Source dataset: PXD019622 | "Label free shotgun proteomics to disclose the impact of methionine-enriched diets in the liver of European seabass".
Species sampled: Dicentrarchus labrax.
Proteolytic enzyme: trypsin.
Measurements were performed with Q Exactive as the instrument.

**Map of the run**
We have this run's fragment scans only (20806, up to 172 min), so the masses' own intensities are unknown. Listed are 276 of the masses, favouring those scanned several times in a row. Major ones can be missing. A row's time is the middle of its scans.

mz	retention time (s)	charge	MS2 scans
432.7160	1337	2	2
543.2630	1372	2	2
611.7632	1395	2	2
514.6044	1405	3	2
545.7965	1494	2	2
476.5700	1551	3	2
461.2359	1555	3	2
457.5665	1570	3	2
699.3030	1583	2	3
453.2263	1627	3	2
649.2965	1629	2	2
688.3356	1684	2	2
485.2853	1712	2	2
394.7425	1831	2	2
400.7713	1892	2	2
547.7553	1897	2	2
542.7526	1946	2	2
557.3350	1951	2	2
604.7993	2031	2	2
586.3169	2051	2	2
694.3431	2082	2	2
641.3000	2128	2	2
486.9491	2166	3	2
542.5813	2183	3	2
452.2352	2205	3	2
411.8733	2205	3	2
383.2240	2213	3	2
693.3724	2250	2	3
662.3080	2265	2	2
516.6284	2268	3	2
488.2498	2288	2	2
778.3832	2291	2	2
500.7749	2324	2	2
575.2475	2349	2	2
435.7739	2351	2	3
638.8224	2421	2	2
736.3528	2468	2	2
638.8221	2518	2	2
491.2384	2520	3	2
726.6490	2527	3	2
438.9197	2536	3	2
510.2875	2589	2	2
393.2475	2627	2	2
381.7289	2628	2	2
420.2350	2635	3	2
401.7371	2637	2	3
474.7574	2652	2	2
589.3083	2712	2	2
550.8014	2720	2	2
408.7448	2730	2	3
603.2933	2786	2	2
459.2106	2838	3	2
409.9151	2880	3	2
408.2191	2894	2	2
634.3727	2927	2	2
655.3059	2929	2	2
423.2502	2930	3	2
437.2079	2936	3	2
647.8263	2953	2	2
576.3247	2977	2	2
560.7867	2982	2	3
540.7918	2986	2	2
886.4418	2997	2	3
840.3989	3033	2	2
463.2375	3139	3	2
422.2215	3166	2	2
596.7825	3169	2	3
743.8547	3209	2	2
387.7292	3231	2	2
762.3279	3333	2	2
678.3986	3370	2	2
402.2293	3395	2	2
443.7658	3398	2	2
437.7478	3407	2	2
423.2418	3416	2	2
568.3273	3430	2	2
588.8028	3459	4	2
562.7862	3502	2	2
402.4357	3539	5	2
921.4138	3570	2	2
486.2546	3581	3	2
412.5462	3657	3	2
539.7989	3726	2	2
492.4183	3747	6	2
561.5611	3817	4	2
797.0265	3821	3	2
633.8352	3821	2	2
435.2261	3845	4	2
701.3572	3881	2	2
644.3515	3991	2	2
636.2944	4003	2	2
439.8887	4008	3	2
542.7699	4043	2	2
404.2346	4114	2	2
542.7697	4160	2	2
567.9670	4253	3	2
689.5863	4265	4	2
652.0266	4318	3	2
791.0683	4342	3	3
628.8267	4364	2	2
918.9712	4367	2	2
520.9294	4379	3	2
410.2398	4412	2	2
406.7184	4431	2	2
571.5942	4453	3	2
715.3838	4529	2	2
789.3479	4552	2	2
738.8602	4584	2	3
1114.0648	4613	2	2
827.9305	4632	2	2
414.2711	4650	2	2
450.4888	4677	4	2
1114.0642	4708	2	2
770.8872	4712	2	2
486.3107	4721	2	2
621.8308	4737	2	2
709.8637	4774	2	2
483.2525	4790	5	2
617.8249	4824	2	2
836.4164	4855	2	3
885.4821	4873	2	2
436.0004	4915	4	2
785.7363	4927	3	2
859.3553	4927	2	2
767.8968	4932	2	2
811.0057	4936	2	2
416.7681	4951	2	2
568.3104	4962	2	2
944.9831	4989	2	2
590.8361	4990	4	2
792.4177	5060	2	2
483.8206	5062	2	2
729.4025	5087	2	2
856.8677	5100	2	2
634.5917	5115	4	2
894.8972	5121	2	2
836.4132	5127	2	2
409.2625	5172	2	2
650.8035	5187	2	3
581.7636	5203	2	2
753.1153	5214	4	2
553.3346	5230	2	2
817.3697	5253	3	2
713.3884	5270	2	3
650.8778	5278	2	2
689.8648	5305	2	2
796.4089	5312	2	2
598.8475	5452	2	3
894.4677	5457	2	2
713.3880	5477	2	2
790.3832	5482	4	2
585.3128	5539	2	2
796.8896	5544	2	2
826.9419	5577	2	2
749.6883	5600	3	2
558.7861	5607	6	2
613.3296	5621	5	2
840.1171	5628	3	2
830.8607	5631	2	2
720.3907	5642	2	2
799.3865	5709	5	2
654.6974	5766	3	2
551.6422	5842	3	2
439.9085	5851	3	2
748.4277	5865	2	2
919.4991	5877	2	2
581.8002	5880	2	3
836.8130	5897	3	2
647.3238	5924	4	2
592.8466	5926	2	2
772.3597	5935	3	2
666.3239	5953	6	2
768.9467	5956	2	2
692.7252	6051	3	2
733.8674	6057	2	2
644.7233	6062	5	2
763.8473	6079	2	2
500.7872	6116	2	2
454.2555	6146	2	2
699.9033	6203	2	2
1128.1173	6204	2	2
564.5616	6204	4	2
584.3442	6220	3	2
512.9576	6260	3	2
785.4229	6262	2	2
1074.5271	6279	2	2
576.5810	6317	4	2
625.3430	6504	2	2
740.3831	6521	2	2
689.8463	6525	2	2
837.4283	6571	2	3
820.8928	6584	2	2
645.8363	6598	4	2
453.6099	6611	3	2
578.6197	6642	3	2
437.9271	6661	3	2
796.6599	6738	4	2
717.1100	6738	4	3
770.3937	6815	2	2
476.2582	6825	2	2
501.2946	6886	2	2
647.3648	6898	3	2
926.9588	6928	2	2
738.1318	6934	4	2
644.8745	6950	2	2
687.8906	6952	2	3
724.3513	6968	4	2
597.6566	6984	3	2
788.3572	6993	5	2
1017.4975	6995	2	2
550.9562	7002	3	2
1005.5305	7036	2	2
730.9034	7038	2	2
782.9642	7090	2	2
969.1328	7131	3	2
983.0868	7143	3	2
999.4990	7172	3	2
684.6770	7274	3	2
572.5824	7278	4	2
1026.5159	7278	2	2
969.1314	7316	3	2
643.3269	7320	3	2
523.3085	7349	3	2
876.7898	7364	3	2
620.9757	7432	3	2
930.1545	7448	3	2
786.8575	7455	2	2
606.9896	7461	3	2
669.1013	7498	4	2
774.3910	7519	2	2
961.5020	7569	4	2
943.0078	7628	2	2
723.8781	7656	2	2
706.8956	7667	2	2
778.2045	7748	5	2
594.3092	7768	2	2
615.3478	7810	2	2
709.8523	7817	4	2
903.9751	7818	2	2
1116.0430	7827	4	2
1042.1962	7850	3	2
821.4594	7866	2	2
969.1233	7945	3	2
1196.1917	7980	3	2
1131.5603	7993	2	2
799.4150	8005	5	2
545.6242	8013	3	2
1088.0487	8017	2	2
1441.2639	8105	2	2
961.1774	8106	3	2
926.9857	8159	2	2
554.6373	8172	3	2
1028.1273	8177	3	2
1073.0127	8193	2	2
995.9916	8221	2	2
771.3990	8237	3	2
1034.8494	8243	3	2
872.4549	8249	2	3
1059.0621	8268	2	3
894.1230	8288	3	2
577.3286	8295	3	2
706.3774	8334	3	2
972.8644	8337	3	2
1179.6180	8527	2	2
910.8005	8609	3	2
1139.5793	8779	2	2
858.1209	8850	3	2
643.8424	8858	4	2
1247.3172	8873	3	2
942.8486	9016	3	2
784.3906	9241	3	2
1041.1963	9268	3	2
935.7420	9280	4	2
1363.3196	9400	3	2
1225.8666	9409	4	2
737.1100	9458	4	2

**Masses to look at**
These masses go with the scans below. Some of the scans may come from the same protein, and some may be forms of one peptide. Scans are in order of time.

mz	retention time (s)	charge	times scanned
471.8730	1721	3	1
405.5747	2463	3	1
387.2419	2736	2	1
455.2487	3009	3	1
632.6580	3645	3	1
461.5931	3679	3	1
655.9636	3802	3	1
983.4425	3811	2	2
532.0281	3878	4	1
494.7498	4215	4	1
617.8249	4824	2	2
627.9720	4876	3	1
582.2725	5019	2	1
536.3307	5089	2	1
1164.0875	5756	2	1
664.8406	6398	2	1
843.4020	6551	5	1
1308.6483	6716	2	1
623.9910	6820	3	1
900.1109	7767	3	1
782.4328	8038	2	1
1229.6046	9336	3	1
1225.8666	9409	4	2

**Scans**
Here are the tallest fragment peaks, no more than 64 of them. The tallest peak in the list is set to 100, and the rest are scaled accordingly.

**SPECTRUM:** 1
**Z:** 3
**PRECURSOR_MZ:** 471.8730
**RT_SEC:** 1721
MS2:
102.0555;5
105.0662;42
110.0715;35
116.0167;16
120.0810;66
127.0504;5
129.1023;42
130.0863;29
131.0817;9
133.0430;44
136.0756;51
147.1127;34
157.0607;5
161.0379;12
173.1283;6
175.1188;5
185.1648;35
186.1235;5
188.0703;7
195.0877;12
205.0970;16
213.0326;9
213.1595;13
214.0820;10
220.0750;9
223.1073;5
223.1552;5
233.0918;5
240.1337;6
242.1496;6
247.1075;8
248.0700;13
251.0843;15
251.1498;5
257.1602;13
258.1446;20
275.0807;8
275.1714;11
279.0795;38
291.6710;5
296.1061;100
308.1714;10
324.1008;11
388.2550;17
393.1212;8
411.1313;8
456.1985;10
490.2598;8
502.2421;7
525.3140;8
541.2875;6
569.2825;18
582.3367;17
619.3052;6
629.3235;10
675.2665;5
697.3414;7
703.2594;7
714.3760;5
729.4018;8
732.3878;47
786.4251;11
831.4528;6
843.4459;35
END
Peptide: C[+57.0215]YSC[+57.0215]GGFGHIQK
Probability correct: 99%
Source protein: CCHC-type zinc finger, nucleic acid binding protein a (A0A8P4KCD1)
Fragment matches: 110.0715 imm. H; 120.0810 imm. F; 129.1023 y1-18; 130.0863 y1-17; 133.0430 a1; 136.0756 imm. Y; 147.1127 y1; 195.0877 int GH; 205.0970 int GF; 220.0750 int SC[+57.0215]-28; 223.1552 int HI-28; 242.1496 int IQ; 248.0700 int SC[+57.0215]; 251.1498 int HI; 257.1602 y2-18; 258.1446 y2-17; 275.0807 int C[+57.0215]GG; 275.1714 y2; 291.6710 y5^2+; 296.1061 a2; 308.1714 int GHI; 324.1008 b2; 388.2550 y3; 393.1212 b3-18; 411.1313 b3; 502.2421 y9^2+; 525.3140 y4; 582.3367 y5; 729.4018 y6; 786.4251 y7; 843.4459 y8

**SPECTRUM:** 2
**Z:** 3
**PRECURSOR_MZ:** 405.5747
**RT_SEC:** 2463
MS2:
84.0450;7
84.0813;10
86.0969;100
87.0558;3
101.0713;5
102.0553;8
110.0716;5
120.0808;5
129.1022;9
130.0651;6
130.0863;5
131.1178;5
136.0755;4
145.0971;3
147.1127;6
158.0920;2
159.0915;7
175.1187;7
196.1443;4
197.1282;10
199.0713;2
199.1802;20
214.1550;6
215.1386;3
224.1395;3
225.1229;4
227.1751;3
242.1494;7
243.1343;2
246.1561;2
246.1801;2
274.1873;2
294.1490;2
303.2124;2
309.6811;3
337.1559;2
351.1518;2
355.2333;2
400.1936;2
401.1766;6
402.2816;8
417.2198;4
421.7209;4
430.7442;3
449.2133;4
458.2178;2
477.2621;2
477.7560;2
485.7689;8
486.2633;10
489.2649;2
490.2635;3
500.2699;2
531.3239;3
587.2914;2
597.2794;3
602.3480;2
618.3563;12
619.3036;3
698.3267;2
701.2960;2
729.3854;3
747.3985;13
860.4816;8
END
Peptide: LLQLESEVRK
Probability correct: 98%
Source protein: 3-keto-steroid reductase/17-beta-hydroxysteroid dehydrogenase 7 (hsd17b7, A0A8C4HDY4)
Fragment matches: 84.0450 imm. E-18; 84.0813 imm. K-17; 86.0969 imm. L/I; 101.0713 imm. Q; 102.0553 imm. E; 129.1022 y1-18; 130.0863 y1-17; 147.1127 y1; 199.1802 a2; 214.1550 int LQ-28; 215.1386 int LE-28; 225.1229 int LE-18; 227.1751 b2; 242.1494 int LQ; 243.1343 int LE; 303.2124 y2; 309.6811 y5^2+; 355.2333 b3; 402.2816 y3; 430.7442 y7^2+; 485.7689 y8-18^2+; 486.2633 y8-17^2+; 531.3239 y4; 618.3563 y5; 729.3854 y6-18; 747.3985 y6; 860.4816 y7

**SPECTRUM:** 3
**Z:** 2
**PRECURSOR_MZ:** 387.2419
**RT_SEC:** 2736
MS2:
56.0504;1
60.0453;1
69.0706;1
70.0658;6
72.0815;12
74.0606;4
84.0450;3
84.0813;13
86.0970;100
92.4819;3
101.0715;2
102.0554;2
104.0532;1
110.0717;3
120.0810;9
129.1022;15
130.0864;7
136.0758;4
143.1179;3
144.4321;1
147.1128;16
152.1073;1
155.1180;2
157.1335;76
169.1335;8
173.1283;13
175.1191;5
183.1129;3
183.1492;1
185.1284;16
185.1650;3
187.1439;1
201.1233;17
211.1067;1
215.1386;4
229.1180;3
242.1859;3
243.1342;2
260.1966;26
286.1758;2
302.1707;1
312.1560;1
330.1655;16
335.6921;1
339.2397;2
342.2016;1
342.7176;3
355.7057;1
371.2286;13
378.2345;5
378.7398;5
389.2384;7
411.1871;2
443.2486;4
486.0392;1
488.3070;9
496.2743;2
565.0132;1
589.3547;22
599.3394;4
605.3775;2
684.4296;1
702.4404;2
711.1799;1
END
Peptide: ALTVELK
Probability correct: 99%
Source protein: SEC24 homolog D, COPII coat complex component (sec24d, A0A8C4I6M0)
Fragment matches: 72.0815 imm. V; 74.0606 imm. T; 84.0450 imm. E-18; 84.0813 imm. K-17; 86.0970 imm. L/I; 102.0554 imm. E; 129.1022 y1-18; 130.0864 y1-17; 147.1128 y1; 157.1335 a2; 173.1283 int TV-28; 183.1129 int TV-18; 185.1284 b2; 187.1439 int LT-28; 201.1233 int TV; 211.1067 int VE-18; 215.1386 int LT; 229.1180 int VE; 242.1859 y2-18; 243.1342 int EL; 260.1966 y2; 286.1758 b3; 312.1560 int TVE-18; 330.1655 int TVE; 342.2016 int VEL; 342.7176 y6-18^2+; 371.2286 y3-18; 378.2345 prec-18^2+; 389.2384 y3; 443.2486 int LTVE; 488.3070 y4; 496.2743 b5-18; 589.3547 y5; 684.4296 y6-18; 702.4404 y6

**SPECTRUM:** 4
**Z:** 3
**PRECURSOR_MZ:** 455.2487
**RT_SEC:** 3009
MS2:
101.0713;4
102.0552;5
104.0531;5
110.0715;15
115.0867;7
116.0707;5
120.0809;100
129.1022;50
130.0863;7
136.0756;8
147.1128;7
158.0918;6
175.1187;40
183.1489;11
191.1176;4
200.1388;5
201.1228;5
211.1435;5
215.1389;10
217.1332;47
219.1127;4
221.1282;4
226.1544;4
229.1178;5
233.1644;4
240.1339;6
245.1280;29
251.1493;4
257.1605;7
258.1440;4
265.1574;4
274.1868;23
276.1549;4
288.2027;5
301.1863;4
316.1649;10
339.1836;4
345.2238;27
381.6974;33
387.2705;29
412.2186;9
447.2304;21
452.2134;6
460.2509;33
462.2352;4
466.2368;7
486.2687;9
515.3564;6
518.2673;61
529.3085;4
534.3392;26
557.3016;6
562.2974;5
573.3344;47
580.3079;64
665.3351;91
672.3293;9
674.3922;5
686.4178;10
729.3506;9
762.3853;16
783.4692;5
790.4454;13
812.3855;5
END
Peptide: LRDTADGTFLVR
Probability correct: 99%
Source protein: Phosphatidylinositol 3-kinase regulatory subunit alpha (A0A8P4K0Q6)
Fragment matches: 120.0809 imm. F; 158.0918 y1-17; 175.1187 y1; 257.1605 y2-17; 274.1868 y2; 387.2705 y3; 486.2687 b4; 529.3085 a5; 534.3392 y4; 557.3016 b5; 672.3293 b6; 674.3922 y6-18; 729.3506 b7; 812.3855 b8-18
Probably mixed in: FPFAANSR (2+, m/z 455.23): 245.1280 b2; 447.2304 y4; 518.2673 y5; 665.3351 y6; 762.3853 y7

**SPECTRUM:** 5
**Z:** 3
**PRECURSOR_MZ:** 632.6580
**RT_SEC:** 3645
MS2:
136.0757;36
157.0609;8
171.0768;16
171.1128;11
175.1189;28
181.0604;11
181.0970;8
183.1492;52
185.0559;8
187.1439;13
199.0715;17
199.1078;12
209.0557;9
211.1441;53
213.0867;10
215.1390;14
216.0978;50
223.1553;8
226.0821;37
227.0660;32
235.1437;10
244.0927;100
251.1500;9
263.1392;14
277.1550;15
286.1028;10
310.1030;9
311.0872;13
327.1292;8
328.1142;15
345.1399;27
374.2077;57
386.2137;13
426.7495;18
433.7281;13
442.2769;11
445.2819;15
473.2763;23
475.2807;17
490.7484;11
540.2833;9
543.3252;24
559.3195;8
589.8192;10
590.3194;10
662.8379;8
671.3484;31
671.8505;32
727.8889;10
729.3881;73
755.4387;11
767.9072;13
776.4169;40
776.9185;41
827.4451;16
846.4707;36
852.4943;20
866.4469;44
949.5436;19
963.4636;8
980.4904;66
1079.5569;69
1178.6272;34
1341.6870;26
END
Peptide: NETPLYVVNHGETGPIR
Probability correct: 99%
Source protein: SEC24 homolog D, COPII coat complex component (sec24d, A0A8C4I6M0)
Fragment matches: 136.0757 imm. Y; 171.1128 int TP-28; 175.1189 y1; 181.0970 int TP-18; 183.1492 int PL-28; 199.1078 int TP; 211.1441 int PL; 216.0978 a2; 226.0821 b2-18; 227.0660 b2-17; 235.1437 int YV-28; 244.0927 b2; 263.1392 int YV; 277.1550 int LY; 327.1292 b3-18; 328.1142 b3-17; 345.1399 b3; 374.2077 int PLY; 433.7281 y8^2+; 442.2769 y4; 473.2763 int PLYV; 490.7484 y9^2+; 540.2833 y10^2+; 543.3252 y5; 589.8192 y11^2+; 590.3194 y11^2+ M+1; 662.8379 y12-17^2+; 671.3484 y12^2+; 671.8505 y12^2+ M+1; 727.8889 y13^2+; 729.3881 y7; 767.9072 y14-17^2+; 776.4169 y14^2+; 776.9185 y14^2+ M+1; 866.4469 y8; 963.4636 y9-17; 980.4904 y9; 1079.5569 y10; 1178.6272 y11; 1341.6870 y12

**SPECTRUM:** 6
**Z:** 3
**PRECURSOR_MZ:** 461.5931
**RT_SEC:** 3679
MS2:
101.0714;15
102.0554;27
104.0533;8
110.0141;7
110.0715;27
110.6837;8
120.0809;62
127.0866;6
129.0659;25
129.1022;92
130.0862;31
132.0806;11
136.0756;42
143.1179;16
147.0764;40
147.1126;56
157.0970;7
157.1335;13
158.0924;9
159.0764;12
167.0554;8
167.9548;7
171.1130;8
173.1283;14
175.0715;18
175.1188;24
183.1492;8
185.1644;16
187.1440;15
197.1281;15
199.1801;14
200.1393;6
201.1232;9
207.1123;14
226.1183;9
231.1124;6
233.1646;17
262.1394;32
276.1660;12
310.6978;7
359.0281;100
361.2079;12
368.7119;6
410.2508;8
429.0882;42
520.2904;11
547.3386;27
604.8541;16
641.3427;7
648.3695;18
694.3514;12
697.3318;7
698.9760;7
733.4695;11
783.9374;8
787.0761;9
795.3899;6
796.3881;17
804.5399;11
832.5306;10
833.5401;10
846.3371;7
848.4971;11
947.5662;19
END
Peptide: SSDGPVRLPIVDK
Probability correct: 99%
Source protein: Tr-type G domain-containing protein (gspt1l, A0A8C4H2C1)
Fragment matches: 129.1022 y1-18; 130.0862 y1-17; 147.0764 a2; 147.1126 y1; 175.0715 b2; 262.1394 y2; 361.2079 y3; 410.2508 int GPVR; 547.3386 y10^2+; 604.8541 y11^2+; 648.3695 y12^2+

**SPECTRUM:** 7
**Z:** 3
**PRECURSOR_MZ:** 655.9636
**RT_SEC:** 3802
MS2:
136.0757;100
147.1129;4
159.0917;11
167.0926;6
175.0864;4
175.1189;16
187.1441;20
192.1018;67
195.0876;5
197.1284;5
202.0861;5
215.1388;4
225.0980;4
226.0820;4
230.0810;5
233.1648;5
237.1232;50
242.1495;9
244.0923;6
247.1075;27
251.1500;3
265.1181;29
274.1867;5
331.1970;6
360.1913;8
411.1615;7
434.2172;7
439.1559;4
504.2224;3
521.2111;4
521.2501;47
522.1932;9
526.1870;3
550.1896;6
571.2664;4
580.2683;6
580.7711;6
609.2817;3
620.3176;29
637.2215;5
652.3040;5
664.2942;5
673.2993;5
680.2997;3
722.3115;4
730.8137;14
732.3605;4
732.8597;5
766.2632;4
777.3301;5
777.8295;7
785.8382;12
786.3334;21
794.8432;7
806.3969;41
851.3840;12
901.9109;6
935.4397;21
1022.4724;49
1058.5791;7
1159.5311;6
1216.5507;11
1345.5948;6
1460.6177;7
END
Peptide: YTIQDEGHSEWVSC[+57.0215]VR
Probability correct: 99%
Source protein: Small ribosomal subunit protein RACK1 (rack1, A0A8P4K825)
Fragment matches: 136.0757 imm. Y; 159.0917 imm. W; 167.0926 int GH-28; 175.1189 y1; 187.1441 int TI-28; 195.0876 int GH; 197.1284 int TI-18; 215.1388 int TI; 225.0980 int HS; 237.1232 a2; 242.1495 int IQ; 244.0923 int QD; 247.1075 b2-18; 265.1181 b2; 274.1867 y2; 360.1913 b3-18; 411.1615 int EGHS; 434.2172 y3; 439.1559 int DEGH; 504.2224 y4-17; 521.2501 y4; 571.2664 y9-18^2+; 580.2683 y9^2+; 580.7711 y9^2+ M+1; 620.3176 y5; 664.2942 y11-18^2+; 673.2993 y11^2+; 730.8137 y12^2+; 785.8382 y13-18^2+; 786.3334 y13-17^2+; 794.8432 y13^2+; 806.3969 y6; 851.3840 y14^2+; 901.9109 y15^2+; 935.4397 y7; 1022.4724 y8; 1159.5311 y9; 1216.5507 y10; 1345.5948 y11; 1460.6177 y12

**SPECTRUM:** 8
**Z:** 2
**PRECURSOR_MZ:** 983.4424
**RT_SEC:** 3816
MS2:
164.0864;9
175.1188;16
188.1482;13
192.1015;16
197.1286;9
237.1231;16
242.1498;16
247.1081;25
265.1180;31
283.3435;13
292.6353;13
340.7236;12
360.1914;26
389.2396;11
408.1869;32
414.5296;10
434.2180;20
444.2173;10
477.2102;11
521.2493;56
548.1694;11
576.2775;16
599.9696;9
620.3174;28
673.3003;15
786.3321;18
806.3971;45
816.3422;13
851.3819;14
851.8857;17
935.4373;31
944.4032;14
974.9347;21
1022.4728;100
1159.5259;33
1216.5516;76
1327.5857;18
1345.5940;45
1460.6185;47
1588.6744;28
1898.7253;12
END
The same neutral mass as scan 7, in a different charge state and at about the same time. Shared peaks include that scan's y7, y8, y9, y10, y11, y11^2+, y12 and y14^2+.
Peptide: YTIQDEGHSEWVSC[+57.0215]VR
Probability correct: 99%
Source protein: Small ribosomal subunit protein RACK1 (rack1, A0A8P4K825)
Fragment matches: 175.1188 y1; 237.1231 a2; 242.1498 int IQ; 247.1081 b2-18; 265.1180 b2; 360.1914 b3-18; 434.2180 y3; 521.2493 y4; 620.3174 y5; 673.3003 y11^2+; 786.3321 y13-17^2+; 806.3971 y6; 851.3819 y14^2+; 851.8857 y14^2+ M+1; 935.4373 y7; 944.4032 b8; 974.9347 prec-17^2+; 1022.4728 y8; 1159.5259 y9; 1216.5516 y10; 1327.5857 y11-18; 1345.5940 y11; 1460.6185 y12; 1588.6744 y13

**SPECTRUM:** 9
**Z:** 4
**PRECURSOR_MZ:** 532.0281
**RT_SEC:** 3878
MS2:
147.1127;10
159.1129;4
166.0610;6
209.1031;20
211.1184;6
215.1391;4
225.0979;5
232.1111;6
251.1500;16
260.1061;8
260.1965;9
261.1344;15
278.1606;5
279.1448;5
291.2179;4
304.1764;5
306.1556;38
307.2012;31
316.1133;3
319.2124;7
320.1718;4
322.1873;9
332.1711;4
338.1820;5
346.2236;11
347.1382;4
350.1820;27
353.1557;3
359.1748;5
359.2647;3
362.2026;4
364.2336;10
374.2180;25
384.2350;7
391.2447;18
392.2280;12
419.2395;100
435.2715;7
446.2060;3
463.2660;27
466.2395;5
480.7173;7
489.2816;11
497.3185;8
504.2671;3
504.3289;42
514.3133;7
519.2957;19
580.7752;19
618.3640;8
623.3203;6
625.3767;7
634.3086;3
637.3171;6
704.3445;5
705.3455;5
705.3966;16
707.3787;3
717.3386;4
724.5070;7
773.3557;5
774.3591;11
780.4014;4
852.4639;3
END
Peptide: ISHQVSGAHEGGIFSVC[+57.0215]VLK
Probability correct: 99%
Source protein: Echinoderm microtubule-associated protein-like 2 (eml2, A0A8C4F4L2)
Fragment matches: 147.1127 y1; 260.1965 y2; 320.1718 b3-18; 338.1820 b3; 359.2647 y3; 466.2395 b4; 519.2957 y4; 580.7752 b12^2+; 618.3640 y5; 637.3171 b13^2+; 705.3966 y6; 780.4014 b8; 852.4639 y7

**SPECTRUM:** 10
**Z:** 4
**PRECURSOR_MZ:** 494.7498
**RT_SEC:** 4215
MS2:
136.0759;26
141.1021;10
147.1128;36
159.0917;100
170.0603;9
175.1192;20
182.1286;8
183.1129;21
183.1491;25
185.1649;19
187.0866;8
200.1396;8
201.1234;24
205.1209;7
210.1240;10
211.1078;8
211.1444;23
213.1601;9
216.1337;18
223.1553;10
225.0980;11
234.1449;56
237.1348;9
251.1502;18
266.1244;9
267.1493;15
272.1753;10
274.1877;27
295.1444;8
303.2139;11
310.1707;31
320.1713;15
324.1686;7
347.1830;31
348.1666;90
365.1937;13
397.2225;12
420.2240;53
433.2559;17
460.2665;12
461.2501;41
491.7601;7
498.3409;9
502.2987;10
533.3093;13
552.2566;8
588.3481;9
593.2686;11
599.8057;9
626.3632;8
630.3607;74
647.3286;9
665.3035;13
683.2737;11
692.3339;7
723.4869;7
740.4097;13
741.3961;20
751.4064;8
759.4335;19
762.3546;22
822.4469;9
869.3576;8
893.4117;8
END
Peptide: QVHLWDTNSHQPLWSK
Probability correct: 90%
Source protein: Echinoderm microtubule-associated protein-like 2 (eml2, A0A8C4F4L2)
Fragment matches: 147.1128 y1; 159.0917 imm. W; 183.1491 int PL-28; 200.1396 a2; 210.1240 b2-18; 211.1078 b2-17; 211.1444 int PL; 216.1337 y2-18; 223.1553 int HL-28; 225.0980 int SH; 234.1449 y2; 237.1348 int VH; 251.1502 int HL; 266.1244 int HQ; 324.1686 b5-17^2+; 347.1830 b3-18; 348.1666 b3-17; 365.1937 b3; 397.2225 int PLW; 420.2240 y3; 460.2665 b4-18; 461.2501 b4-17; 491.7601 y8^2+; 533.3093 y4; 552.2566 int HLWD; 630.3607 y5; 647.3286 b5-17; 665.3035 b11-17^2+; 740.4097 y6-18; 741.3961 y6-17; 762.3546 b6-17

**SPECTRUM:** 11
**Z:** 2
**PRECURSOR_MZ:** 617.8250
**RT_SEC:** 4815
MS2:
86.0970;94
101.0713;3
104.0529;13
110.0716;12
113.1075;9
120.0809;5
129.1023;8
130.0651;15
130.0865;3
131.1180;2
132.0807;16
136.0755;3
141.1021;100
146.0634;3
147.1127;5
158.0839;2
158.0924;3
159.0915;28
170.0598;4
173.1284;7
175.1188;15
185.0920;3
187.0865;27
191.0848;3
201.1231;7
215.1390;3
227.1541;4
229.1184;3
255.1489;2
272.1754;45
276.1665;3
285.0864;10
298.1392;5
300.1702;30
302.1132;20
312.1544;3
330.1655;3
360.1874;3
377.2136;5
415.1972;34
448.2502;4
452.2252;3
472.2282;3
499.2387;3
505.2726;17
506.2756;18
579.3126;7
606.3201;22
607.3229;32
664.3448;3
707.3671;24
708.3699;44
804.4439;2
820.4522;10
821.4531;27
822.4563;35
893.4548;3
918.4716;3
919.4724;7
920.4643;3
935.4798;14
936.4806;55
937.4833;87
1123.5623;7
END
Peptide: LWDLTTGATTR
Probability correct: 99%
Source protein: Small ribosomal subunit protein RACK1 (rack1, A0A8P4K825)
Fragment matches: 86.0970 imm. L/I; 158.0924 y1-17; 159.0915 imm. W; 175.1188 y1; 272.1754 a2; 276.1665 y2; 300.1702 b2; 312.1544 int DLT-18; 330.1655 int DLT; 360.1874 y3-17; 377.2136 y3; 415.1972 b3; 448.2502 y4; 505.2726 y5; 606.3201 y6; 707.3671 y7; 820.4522 y8; 935.4798 y9

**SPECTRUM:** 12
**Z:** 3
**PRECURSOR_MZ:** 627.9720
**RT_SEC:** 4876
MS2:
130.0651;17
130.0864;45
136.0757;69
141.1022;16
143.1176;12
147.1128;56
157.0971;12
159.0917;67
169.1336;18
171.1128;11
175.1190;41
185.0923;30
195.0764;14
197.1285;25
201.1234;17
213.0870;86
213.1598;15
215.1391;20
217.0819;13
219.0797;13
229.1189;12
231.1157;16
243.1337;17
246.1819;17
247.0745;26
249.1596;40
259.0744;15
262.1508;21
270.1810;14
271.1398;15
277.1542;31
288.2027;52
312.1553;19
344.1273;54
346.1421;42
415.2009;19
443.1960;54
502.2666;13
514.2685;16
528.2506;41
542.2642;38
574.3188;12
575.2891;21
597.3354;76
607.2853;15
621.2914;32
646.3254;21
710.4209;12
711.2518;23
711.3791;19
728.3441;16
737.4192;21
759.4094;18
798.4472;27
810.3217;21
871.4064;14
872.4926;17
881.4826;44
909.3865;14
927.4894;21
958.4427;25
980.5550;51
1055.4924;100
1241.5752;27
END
Peptide: VPDMVVWPSC[+57.0215]HNDVVK
Probability correct: 99%
Source protein: Alkylglycerone-phosphate synthase (agps, A0A8P4K9Y8)
Fragment matches: 130.0864 y1-17; 147.1128 y1; 159.0917 imm. W; 169.1336 a2; 197.1285 b2; 246.1819 y2; 312.1553 b3; 344.1273 int PDM; 346.1421 int DMV; 415.2009 a4; 443.1960 b4; 514.2685 a5; 528.2506 y9^2+; 542.2642 b5; 574.3188 y5; 621.2914 y10^2+; 711.2518 int PSC[+57.0215]HND; 711.3791 y6; 728.3441 int PDMVVW; 871.4064 y7; 958.4427 y8; 1055.4924 y9; 1241.5752 y10
Probably mixed in: IYVGNLPPDIR (2+, m/z 628.85): 175.1190 y1; 277.1542 b2; 288.2027 y2; 597.3354 y5; 710.4209 y6; 881.4826 y8; 980.5550 y9

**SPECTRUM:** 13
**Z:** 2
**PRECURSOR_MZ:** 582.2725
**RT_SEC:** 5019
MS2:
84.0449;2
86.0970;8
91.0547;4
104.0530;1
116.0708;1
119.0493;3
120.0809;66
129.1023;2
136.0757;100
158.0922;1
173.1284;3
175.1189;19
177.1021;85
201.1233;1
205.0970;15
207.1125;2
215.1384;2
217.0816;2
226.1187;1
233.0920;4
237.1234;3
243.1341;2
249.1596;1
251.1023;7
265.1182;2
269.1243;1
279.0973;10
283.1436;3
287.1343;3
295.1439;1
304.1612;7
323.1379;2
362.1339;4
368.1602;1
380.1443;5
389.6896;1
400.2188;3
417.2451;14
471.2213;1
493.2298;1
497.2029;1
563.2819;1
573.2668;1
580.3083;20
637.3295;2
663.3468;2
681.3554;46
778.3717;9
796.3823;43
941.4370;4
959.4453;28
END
Peptide: GFYDTYLER
Probability correct: 99%
Source protein: 5-formyltetrahydrofolate cyclo-ligase (mthfs, A0A8P4KKE0)
Fragment matches: 84.0449 imm. E-18; 86.0970 imm. L/I; 120.0809 imm. F; 136.0757 imm. Y; 158.0922 y1-17; 175.1189 y1; 177.1021 a2; 205.0970 b2; 215.1384 int LE-28; 217.0816 int DT; 237.1234 int TY-28; 243.1341 int LE; 251.1023 int YD-28; 265.1182 int TY; 279.0973 int YD; 287.1343 y2-17; 304.1612 y2; 362.1339 int YDT-18; 368.1602 b3; 380.1443 int YDT; 389.6896 y6-18^2+; 400.2188 y3-17; 417.2451 y3; 471.2213 y7-18^2+; 493.2298 int DTYL; 563.2819 y4-17; 573.2668 prec-18^2+; 580.3083 y4; 663.3468 y5-18; 681.3554 y5; 778.3717 y6-18; 796.3823 y6; 941.4370 y7-18; 959.4453 y7

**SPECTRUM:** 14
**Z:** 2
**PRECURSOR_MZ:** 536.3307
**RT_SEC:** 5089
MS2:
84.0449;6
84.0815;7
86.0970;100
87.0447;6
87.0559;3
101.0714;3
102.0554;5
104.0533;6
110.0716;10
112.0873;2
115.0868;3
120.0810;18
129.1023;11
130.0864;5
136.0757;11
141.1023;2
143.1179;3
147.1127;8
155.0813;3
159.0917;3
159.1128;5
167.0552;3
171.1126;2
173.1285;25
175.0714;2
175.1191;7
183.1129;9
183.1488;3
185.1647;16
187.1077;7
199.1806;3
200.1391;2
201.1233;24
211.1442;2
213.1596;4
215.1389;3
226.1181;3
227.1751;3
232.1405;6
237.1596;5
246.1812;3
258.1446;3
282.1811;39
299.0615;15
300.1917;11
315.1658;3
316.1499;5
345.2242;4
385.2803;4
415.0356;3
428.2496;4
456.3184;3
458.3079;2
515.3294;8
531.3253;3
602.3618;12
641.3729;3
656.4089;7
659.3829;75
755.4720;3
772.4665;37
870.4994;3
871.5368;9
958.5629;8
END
Peptide: ISVIGSGLIGR
Probability correct: 99%
Source protein: Crystallin, lambda 1 (cryl1, A0A8C4EZ84)
Fragment matches: 86.0970 imm. L/I; 112.0873 imm. R-17; 143.1179 int IG-28; 159.1128 int SV-28; 171.1126 int IG; 173.1285 a2; 175.1191 y1; 183.1129 b2-18; 185.1647 int VI-28; 187.1077 int SV; 199.1806 int LI-28; 201.1233 b2; 213.1596 int VI; 227.1751 int LI; 232.1405 y2; 258.1446 int IGS; 282.1811 b3-18; 300.1917 b3; 315.1658 int IGSG; 345.2242 y3; 458.3079 y4; 515.3294 y5; 602.3618 y6; 641.3729 y7-18; 659.3829 y7; 772.4665 y8; 871.5368 y9; 958.5629 y10

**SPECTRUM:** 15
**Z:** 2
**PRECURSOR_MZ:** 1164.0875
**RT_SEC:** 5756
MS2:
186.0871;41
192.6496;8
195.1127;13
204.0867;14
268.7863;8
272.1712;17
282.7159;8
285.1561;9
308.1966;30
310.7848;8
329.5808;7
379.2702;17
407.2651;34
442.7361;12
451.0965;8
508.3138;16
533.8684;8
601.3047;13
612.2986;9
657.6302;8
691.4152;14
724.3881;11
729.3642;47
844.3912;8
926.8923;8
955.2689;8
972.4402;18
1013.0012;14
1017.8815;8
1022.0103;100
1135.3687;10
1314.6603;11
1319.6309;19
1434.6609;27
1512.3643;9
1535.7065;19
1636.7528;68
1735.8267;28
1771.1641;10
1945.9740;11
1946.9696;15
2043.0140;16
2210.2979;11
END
Peptide: GQVPPLVTTDFTVQDQGNASPR
Probability correct: 99%
Source protein: SEC24 homolog D, COPII coat complex component (sec24d, A0A8C4I6M0)
Fragment matches: 186.0871 b2; 195.1127 int PP; 272.1712 y2; 285.1561 b3; 308.1966 int PPL; 407.2651 int VPPL; 508.3138 int PPLVT; 601.3047 y6; 691.4152 b7; 729.3642 y7; 844.3912 y8; 972.4402 y9; 1013.0012 y19-18^2+; 1022.0103 y19^2+; 1319.6309 y12; 1434.6609 y13; 1535.7065 y14; 1636.7528 y15; 1735.8267 y16; 1945.9740 y18; 1946.9696 y18 M+1; 2043.0140 y19

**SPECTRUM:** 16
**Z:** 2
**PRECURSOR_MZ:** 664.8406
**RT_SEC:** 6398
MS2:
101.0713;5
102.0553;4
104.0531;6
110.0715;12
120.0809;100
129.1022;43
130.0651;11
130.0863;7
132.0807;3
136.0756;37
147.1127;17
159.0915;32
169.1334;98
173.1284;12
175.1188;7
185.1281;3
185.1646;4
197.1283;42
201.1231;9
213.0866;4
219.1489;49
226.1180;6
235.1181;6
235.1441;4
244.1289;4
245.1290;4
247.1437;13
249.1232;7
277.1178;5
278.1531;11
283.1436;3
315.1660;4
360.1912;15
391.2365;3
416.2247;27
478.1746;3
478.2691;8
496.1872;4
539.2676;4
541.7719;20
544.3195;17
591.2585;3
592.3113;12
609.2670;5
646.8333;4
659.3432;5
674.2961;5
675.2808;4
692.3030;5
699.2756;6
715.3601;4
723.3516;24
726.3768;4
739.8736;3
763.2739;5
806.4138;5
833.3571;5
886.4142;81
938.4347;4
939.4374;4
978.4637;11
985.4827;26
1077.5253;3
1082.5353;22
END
Peptide: VFPVYMNSLMK
Probability correct: 99%
Source protein: SEC24 homolog D, COPII coat complex component (sec24d, A0A8C4I6M0)
Fragment matches: 104.0531 imm. M; 120.0809 imm. F; 129.1022 y1-18; 130.0863 y1-17; 136.0756 imm. Y; 147.1127 y1; 169.1334 int PV-28; 173.1284 int SL-28; 197.1283 int PV; 201.1231 int SL; 219.1489 a2; 245.1290 int FP; 247.1437 b2; 278.1531 y2; 315.1660 int NSL; 360.1912 int PVY; 391.2365 y3; 478.2691 y4; 496.1872 int YMNS; 541.7719 y9^2+; 592.3113 y5; 692.3030 int PVYMNS; 723.3516 y6; 886.4142 y7; 938.4347 b8; 939.4374 b8 M+1; 985.4827 y8; 1082.5353 y9

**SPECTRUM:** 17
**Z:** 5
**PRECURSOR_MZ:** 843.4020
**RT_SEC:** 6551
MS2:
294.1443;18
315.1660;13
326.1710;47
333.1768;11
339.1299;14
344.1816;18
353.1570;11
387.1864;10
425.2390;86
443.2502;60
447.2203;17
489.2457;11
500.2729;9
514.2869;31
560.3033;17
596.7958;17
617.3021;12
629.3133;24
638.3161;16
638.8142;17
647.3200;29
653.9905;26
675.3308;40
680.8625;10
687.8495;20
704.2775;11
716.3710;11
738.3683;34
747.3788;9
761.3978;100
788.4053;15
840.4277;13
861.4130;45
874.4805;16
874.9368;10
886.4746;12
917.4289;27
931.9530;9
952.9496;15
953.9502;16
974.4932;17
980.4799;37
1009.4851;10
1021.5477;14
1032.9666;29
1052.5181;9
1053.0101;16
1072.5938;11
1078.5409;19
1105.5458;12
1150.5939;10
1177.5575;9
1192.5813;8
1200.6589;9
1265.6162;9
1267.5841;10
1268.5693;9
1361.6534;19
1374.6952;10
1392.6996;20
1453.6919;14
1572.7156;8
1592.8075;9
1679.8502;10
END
Peptide: TNHIGHTGFLNTVTVSPDGSLC[+57.0215]ASGGRDGQAMLWDLNEGK
Probability correct: 90%
Source protein: Small ribosomal subunit protein RACK1 (rack1, A0A8P4K825)
Fragment matches: 315.1660 y3-18; 333.1768 y3; 353.1570 b3; 447.2203 y4; 560.3033 y5; 596.7958 b11^2+; 638.3161 b12-18^2+; 638.8142 b12-18^2+ M+1; 647.3200 b12^2+; 675.3308 y6; 687.8495 b13-18^2+; 738.3683 b14-18^2+; 747.3788 b14^2+; 788.4053 b15-17^2+; 840.4277 b16^2+; 861.4130 y7; 917.4289 y17^2+; 952.9496 y18^2+; 974.4932 y8; 1009.4851 b20-18^2+; 1032.9666 y19^2+; 1078.5409 b10; 1192.5813 b11; 1267.5841 y24^2+; 1361.6534 y12; 1374.6952 b13-18; 1392.6996 b13; 1592.8075 b15; 1679.8502 b16

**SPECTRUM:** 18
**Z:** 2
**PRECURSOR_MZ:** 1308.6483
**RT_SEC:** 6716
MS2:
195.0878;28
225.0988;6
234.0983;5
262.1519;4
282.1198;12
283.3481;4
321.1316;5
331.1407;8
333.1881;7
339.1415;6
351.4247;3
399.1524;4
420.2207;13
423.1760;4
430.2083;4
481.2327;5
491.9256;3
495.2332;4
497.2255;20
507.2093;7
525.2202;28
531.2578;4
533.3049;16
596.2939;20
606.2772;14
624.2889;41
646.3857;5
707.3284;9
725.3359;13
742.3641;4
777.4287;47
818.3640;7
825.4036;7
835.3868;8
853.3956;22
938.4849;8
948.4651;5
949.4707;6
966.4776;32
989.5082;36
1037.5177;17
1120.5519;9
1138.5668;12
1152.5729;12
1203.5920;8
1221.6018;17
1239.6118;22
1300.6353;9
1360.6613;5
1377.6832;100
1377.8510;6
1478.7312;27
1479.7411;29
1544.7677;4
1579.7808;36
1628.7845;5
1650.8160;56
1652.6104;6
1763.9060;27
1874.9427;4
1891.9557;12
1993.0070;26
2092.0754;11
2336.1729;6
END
Peptide: GHSGWVTQIATTPQYPDMILSASR
Probability correct: 99%
Source protein: Small ribosomal subunit protein RACK1 (rack1, A0A8P4K825)
Fragment matches: 195.0878 b2; 225.0988 int HS; 262.1519 y2; 282.1198 b3; 321.1316 b4-18; 331.1407 int SGW; 333.1881 y3; 339.1415 b4; 420.2207 y4; 430.2083 int SGWV; 497.2255 a5; 507.2093 b5-18; 525.2202 b5; 533.3049 y5; 596.2939 a6; 606.2772 b6-18; 624.2889 b6; 646.3857 y6; 707.3284 b7-18; 725.3359 b7; 777.4287 y7; 825.4036 a8; 835.3868 b8-18; 853.3956 b8; 938.4849 a9; 948.4651 b9-18; 966.4776 b9; 989.5082 y9; 1037.5177 b10; 1120.5519 b11-18; 1138.5668 b11; 1152.5729 y10; 1221.6018 b23^2+; 1239.6118 b12; 1360.6613 y12-17; 1377.6832 y12; 1478.7312 y13; 1479.7411 y13 M+1; 1579.7808 y14; 1650.8160 y15; 1763.9060 y16; 1874.9427 y17-17; 1891.9557 y17; 1993.0070 y18; 2092.0754 y19

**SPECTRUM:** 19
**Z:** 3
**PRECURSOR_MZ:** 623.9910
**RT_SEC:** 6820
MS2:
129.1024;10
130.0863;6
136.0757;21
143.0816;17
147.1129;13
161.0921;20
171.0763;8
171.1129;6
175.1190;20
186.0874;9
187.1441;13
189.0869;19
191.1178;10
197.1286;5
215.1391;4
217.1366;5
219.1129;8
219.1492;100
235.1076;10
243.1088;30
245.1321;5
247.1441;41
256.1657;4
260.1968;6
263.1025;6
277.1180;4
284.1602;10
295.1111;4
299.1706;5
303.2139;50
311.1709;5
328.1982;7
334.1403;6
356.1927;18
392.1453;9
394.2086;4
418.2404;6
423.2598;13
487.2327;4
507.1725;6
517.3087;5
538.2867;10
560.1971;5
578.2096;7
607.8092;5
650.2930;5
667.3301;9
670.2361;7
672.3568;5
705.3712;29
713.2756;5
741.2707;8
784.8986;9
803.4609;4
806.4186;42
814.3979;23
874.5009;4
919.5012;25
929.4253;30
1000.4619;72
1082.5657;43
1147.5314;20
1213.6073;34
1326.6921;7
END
Peptide: STIGGQIMYLTGMVDKR
Probability correct: 99%
Source protein: Tr-type G domain-containing protein (gspt1l, A0A8C4H2C1)
Fragment matches: 136.0757 imm. Y; 161.0921 a2; 171.0763 b2-18; 175.1190 y1; 189.0869 b2; 243.1088 int GGQ; 284.1602 b3-18; 299.1706 int GQI; 303.2139 y2; 356.1927 int IGGQ; 418.2404 y3; 517.3087 y4; 705.3712 y6; 784.8986 y14^2+; 806.4186 y7; 919.5012 y8; 1082.5657 y9; 1213.6073 y10; 1326.6921 y11
Probably mixed in: VFADFEDYIK (2+, m/z 623.80): 147.1129 y1; 247.1441 b2; 260.1968 y2; 423.2598 y3; 538.2867 y4; 667.3301 y5; 814.3979 y6; 929.4253 y7; 1000.4619 y8; 1147.5314 y9

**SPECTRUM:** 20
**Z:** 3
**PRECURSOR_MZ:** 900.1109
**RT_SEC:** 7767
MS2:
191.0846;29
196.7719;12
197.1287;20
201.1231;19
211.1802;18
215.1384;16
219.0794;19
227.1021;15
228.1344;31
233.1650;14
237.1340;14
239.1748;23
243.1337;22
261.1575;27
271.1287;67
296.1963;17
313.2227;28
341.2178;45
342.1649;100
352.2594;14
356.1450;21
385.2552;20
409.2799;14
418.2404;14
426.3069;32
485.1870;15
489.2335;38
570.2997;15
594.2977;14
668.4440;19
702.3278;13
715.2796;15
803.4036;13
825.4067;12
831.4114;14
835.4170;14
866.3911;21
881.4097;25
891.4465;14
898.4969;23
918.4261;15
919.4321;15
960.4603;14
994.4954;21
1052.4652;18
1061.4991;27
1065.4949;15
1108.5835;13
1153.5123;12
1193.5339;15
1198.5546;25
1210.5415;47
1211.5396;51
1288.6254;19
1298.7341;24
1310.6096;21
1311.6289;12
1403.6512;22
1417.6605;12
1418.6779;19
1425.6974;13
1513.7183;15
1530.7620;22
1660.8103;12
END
Peptide: GLLGLPEEETELENLTEFNTAHNK
Probability correct: 90%
Source protein: Nuclear inhibitor of protein phosphatase 1 (A0A8P4K7V9)
Fragment matches: 261.1575 y2; 313.2227 a4; 341.2178 b4; 570.2997 y5; 831.4114 y7; 960.4603 y8; 1061.4991 y9; 1065.4949 y18-18^2+; 1288.6254 y11; 1417.6605 y12; 1513.7183 y13-17; 1530.7620 y13

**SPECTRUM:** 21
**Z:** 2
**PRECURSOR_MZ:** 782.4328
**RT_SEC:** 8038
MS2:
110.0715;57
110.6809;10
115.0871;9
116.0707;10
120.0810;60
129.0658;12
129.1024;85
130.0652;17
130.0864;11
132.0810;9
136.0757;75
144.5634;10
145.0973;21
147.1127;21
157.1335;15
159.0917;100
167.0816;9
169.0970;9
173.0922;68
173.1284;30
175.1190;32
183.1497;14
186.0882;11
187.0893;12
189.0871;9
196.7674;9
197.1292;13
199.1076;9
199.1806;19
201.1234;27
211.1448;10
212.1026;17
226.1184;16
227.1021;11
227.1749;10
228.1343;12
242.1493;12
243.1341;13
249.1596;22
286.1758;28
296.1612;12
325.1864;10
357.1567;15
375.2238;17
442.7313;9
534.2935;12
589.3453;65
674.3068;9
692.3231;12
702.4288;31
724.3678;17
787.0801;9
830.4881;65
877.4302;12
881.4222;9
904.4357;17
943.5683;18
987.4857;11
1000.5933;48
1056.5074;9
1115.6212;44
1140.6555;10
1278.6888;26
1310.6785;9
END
Peptide: TALYDGIQLPAVFR
Probability correct: 99%
Source protein: RalA binding protein 1 (ralbp1, A0A8C4IVK5)
Fragment matches: 120.0810 imm. F; 136.0757 imm. Y; 145.0973 a2; 169.0970 int PA; 173.0922 b2; 175.1190 y1; 183.1497 int LP-28; 211.1448 int LP; 242.1493 int IQ; 286.1758 b3; 589.3453 y5; 702.4288 y6; 830.4881 y7; 943.5683 y8; 1000.5933 y9; 1115.6212 y10; 1278.6888 y11

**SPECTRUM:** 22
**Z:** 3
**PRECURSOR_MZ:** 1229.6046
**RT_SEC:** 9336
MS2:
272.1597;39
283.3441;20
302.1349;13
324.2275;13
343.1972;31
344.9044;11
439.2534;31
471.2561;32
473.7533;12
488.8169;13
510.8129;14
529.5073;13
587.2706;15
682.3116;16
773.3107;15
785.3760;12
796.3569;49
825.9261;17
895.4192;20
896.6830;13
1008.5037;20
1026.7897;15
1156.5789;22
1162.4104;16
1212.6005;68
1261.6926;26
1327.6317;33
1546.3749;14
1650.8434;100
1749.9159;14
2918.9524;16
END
Peptide: SALAQPQMMVVSDTAEMFVPLLDGFLVNYQESR
Probability correct: 90%
Source protein: SEC24 homolog D, COPII coat complex component (sec24d, A0A8C4I6M0)
Fragment matches: 272.1597 b3; 302.1349 int VSD; 324.2275 int PLL; 343.1972 b4; 439.2534 int PLLD; 471.2561 b5; 587.2706 int PQMMV; 682.3116 y5; 796.3569 y6; 825.9261 y14^2+; 895.4192 y7; 1008.5037 y8; 1156.5789 b11; 1212.6005 y10; 1327.6317 y11; 1650.8434 y14; 1749.9159 y15

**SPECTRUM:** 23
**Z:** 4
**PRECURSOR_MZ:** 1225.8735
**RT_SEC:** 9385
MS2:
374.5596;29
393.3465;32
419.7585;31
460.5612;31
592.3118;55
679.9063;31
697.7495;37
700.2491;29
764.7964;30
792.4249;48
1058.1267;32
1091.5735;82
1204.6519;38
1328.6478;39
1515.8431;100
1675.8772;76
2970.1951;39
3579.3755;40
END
Peptide: none found

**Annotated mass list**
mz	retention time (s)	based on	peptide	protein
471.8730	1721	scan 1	C[+57.0215]YSC[+57.0215]GGFGHIQK	CCHC-type zinc finger, nucleic acid binding protein a (A0A8P4KCD1)
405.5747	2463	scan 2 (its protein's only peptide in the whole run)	LLQLESEVRK	hsd17b7 (rests on one peptide)
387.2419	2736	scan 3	ALTVELK	sec24d
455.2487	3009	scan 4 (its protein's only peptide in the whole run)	LRDTADGTFLVR	Phosphatidylinositol 3-kinase regulatory subunit alpha (A0A8P4K0Q6) (rests on one peptide)
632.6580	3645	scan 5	NETPLYVVNHGETGPIR	sec24d
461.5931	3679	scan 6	SSDGPVRLPIVDK	gspt1l
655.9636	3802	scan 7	YTIQDEGHSEWVSC[+57.0215]VR	rack1
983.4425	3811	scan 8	YTIQDEGHSEWVSC[+57.0215]VR	rack1
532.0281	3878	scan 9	ISHQVSGAHEGGIFSVC[+57.0215]VLK	eml2
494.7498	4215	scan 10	QVHLWDTNSHQPLWSK	eml2
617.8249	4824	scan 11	LWDLTTGATTR	rack1
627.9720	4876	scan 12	VPDMVVWPSC[+57.0215]HNDVVK	agps
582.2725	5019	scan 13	GFYDTYLER	mthfs
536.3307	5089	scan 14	ISVIGSGLIGR	cryl1
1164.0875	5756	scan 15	GQVPPLVTTDFTVQDQGNASPR	sec24d
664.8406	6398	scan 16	VFPVYMNSLMK	sec24d
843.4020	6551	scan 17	TNHIGHTGFLNTVTVSPDGSLC[+57.0215]ASGGRDGQAMLWDLNEGK	rack1
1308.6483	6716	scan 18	GHSGWVTQIATTPQYPDMILSASR	rack1
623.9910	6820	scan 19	STIGGQIMYLTGMVDKR	gspt1l
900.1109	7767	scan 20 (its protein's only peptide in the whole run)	GLLGLPEEETELENLTEFNTAHNK	Nuclear inhibitor of protein phosphatase 1 (A0A8P4K7V9) (rests on one peptide)
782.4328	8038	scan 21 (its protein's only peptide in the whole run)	TALYDGIQLPAVFR	ralbp1 (rests on one peptide)
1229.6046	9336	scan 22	SALAQPQMMVVSDTAEMFVPLLDGFLVNYQESR	sec24d
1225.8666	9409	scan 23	unlabelled	-

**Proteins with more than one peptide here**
- Scans 3, 5, 15, 16 and 22: 5 peptides of SEC24 homolog D, COPII coat complex component (sec24d, A0A8C4I6M0). These scans cover residues 321-342, 378-394, 533-565, 758-764 and 873-883 of its 1064 residues.
- Scans 6 and 19: 2 peptides of Tr-type G domain-containing protein (gspt1l, A0A8C4H2C1). These scans cover residues 194-210 and 403-415 of its 602 residues.
- Scans 7, 8, 11, 17 and 18: 4 peptides of Small ribosomal subunit protein RACK1 (rack1, A0A8P4K825). These scans cover residues 80-103, 156-166, 207-222 and 253-292 of its 384 residues.
- Scans 9 and 10: 2 peptides of Echinoderm microtubule-associated protein-like 2 (eml2, A0A8C4F4L2). These scans cover residues 497-516 and 612-627 of its 861 residues.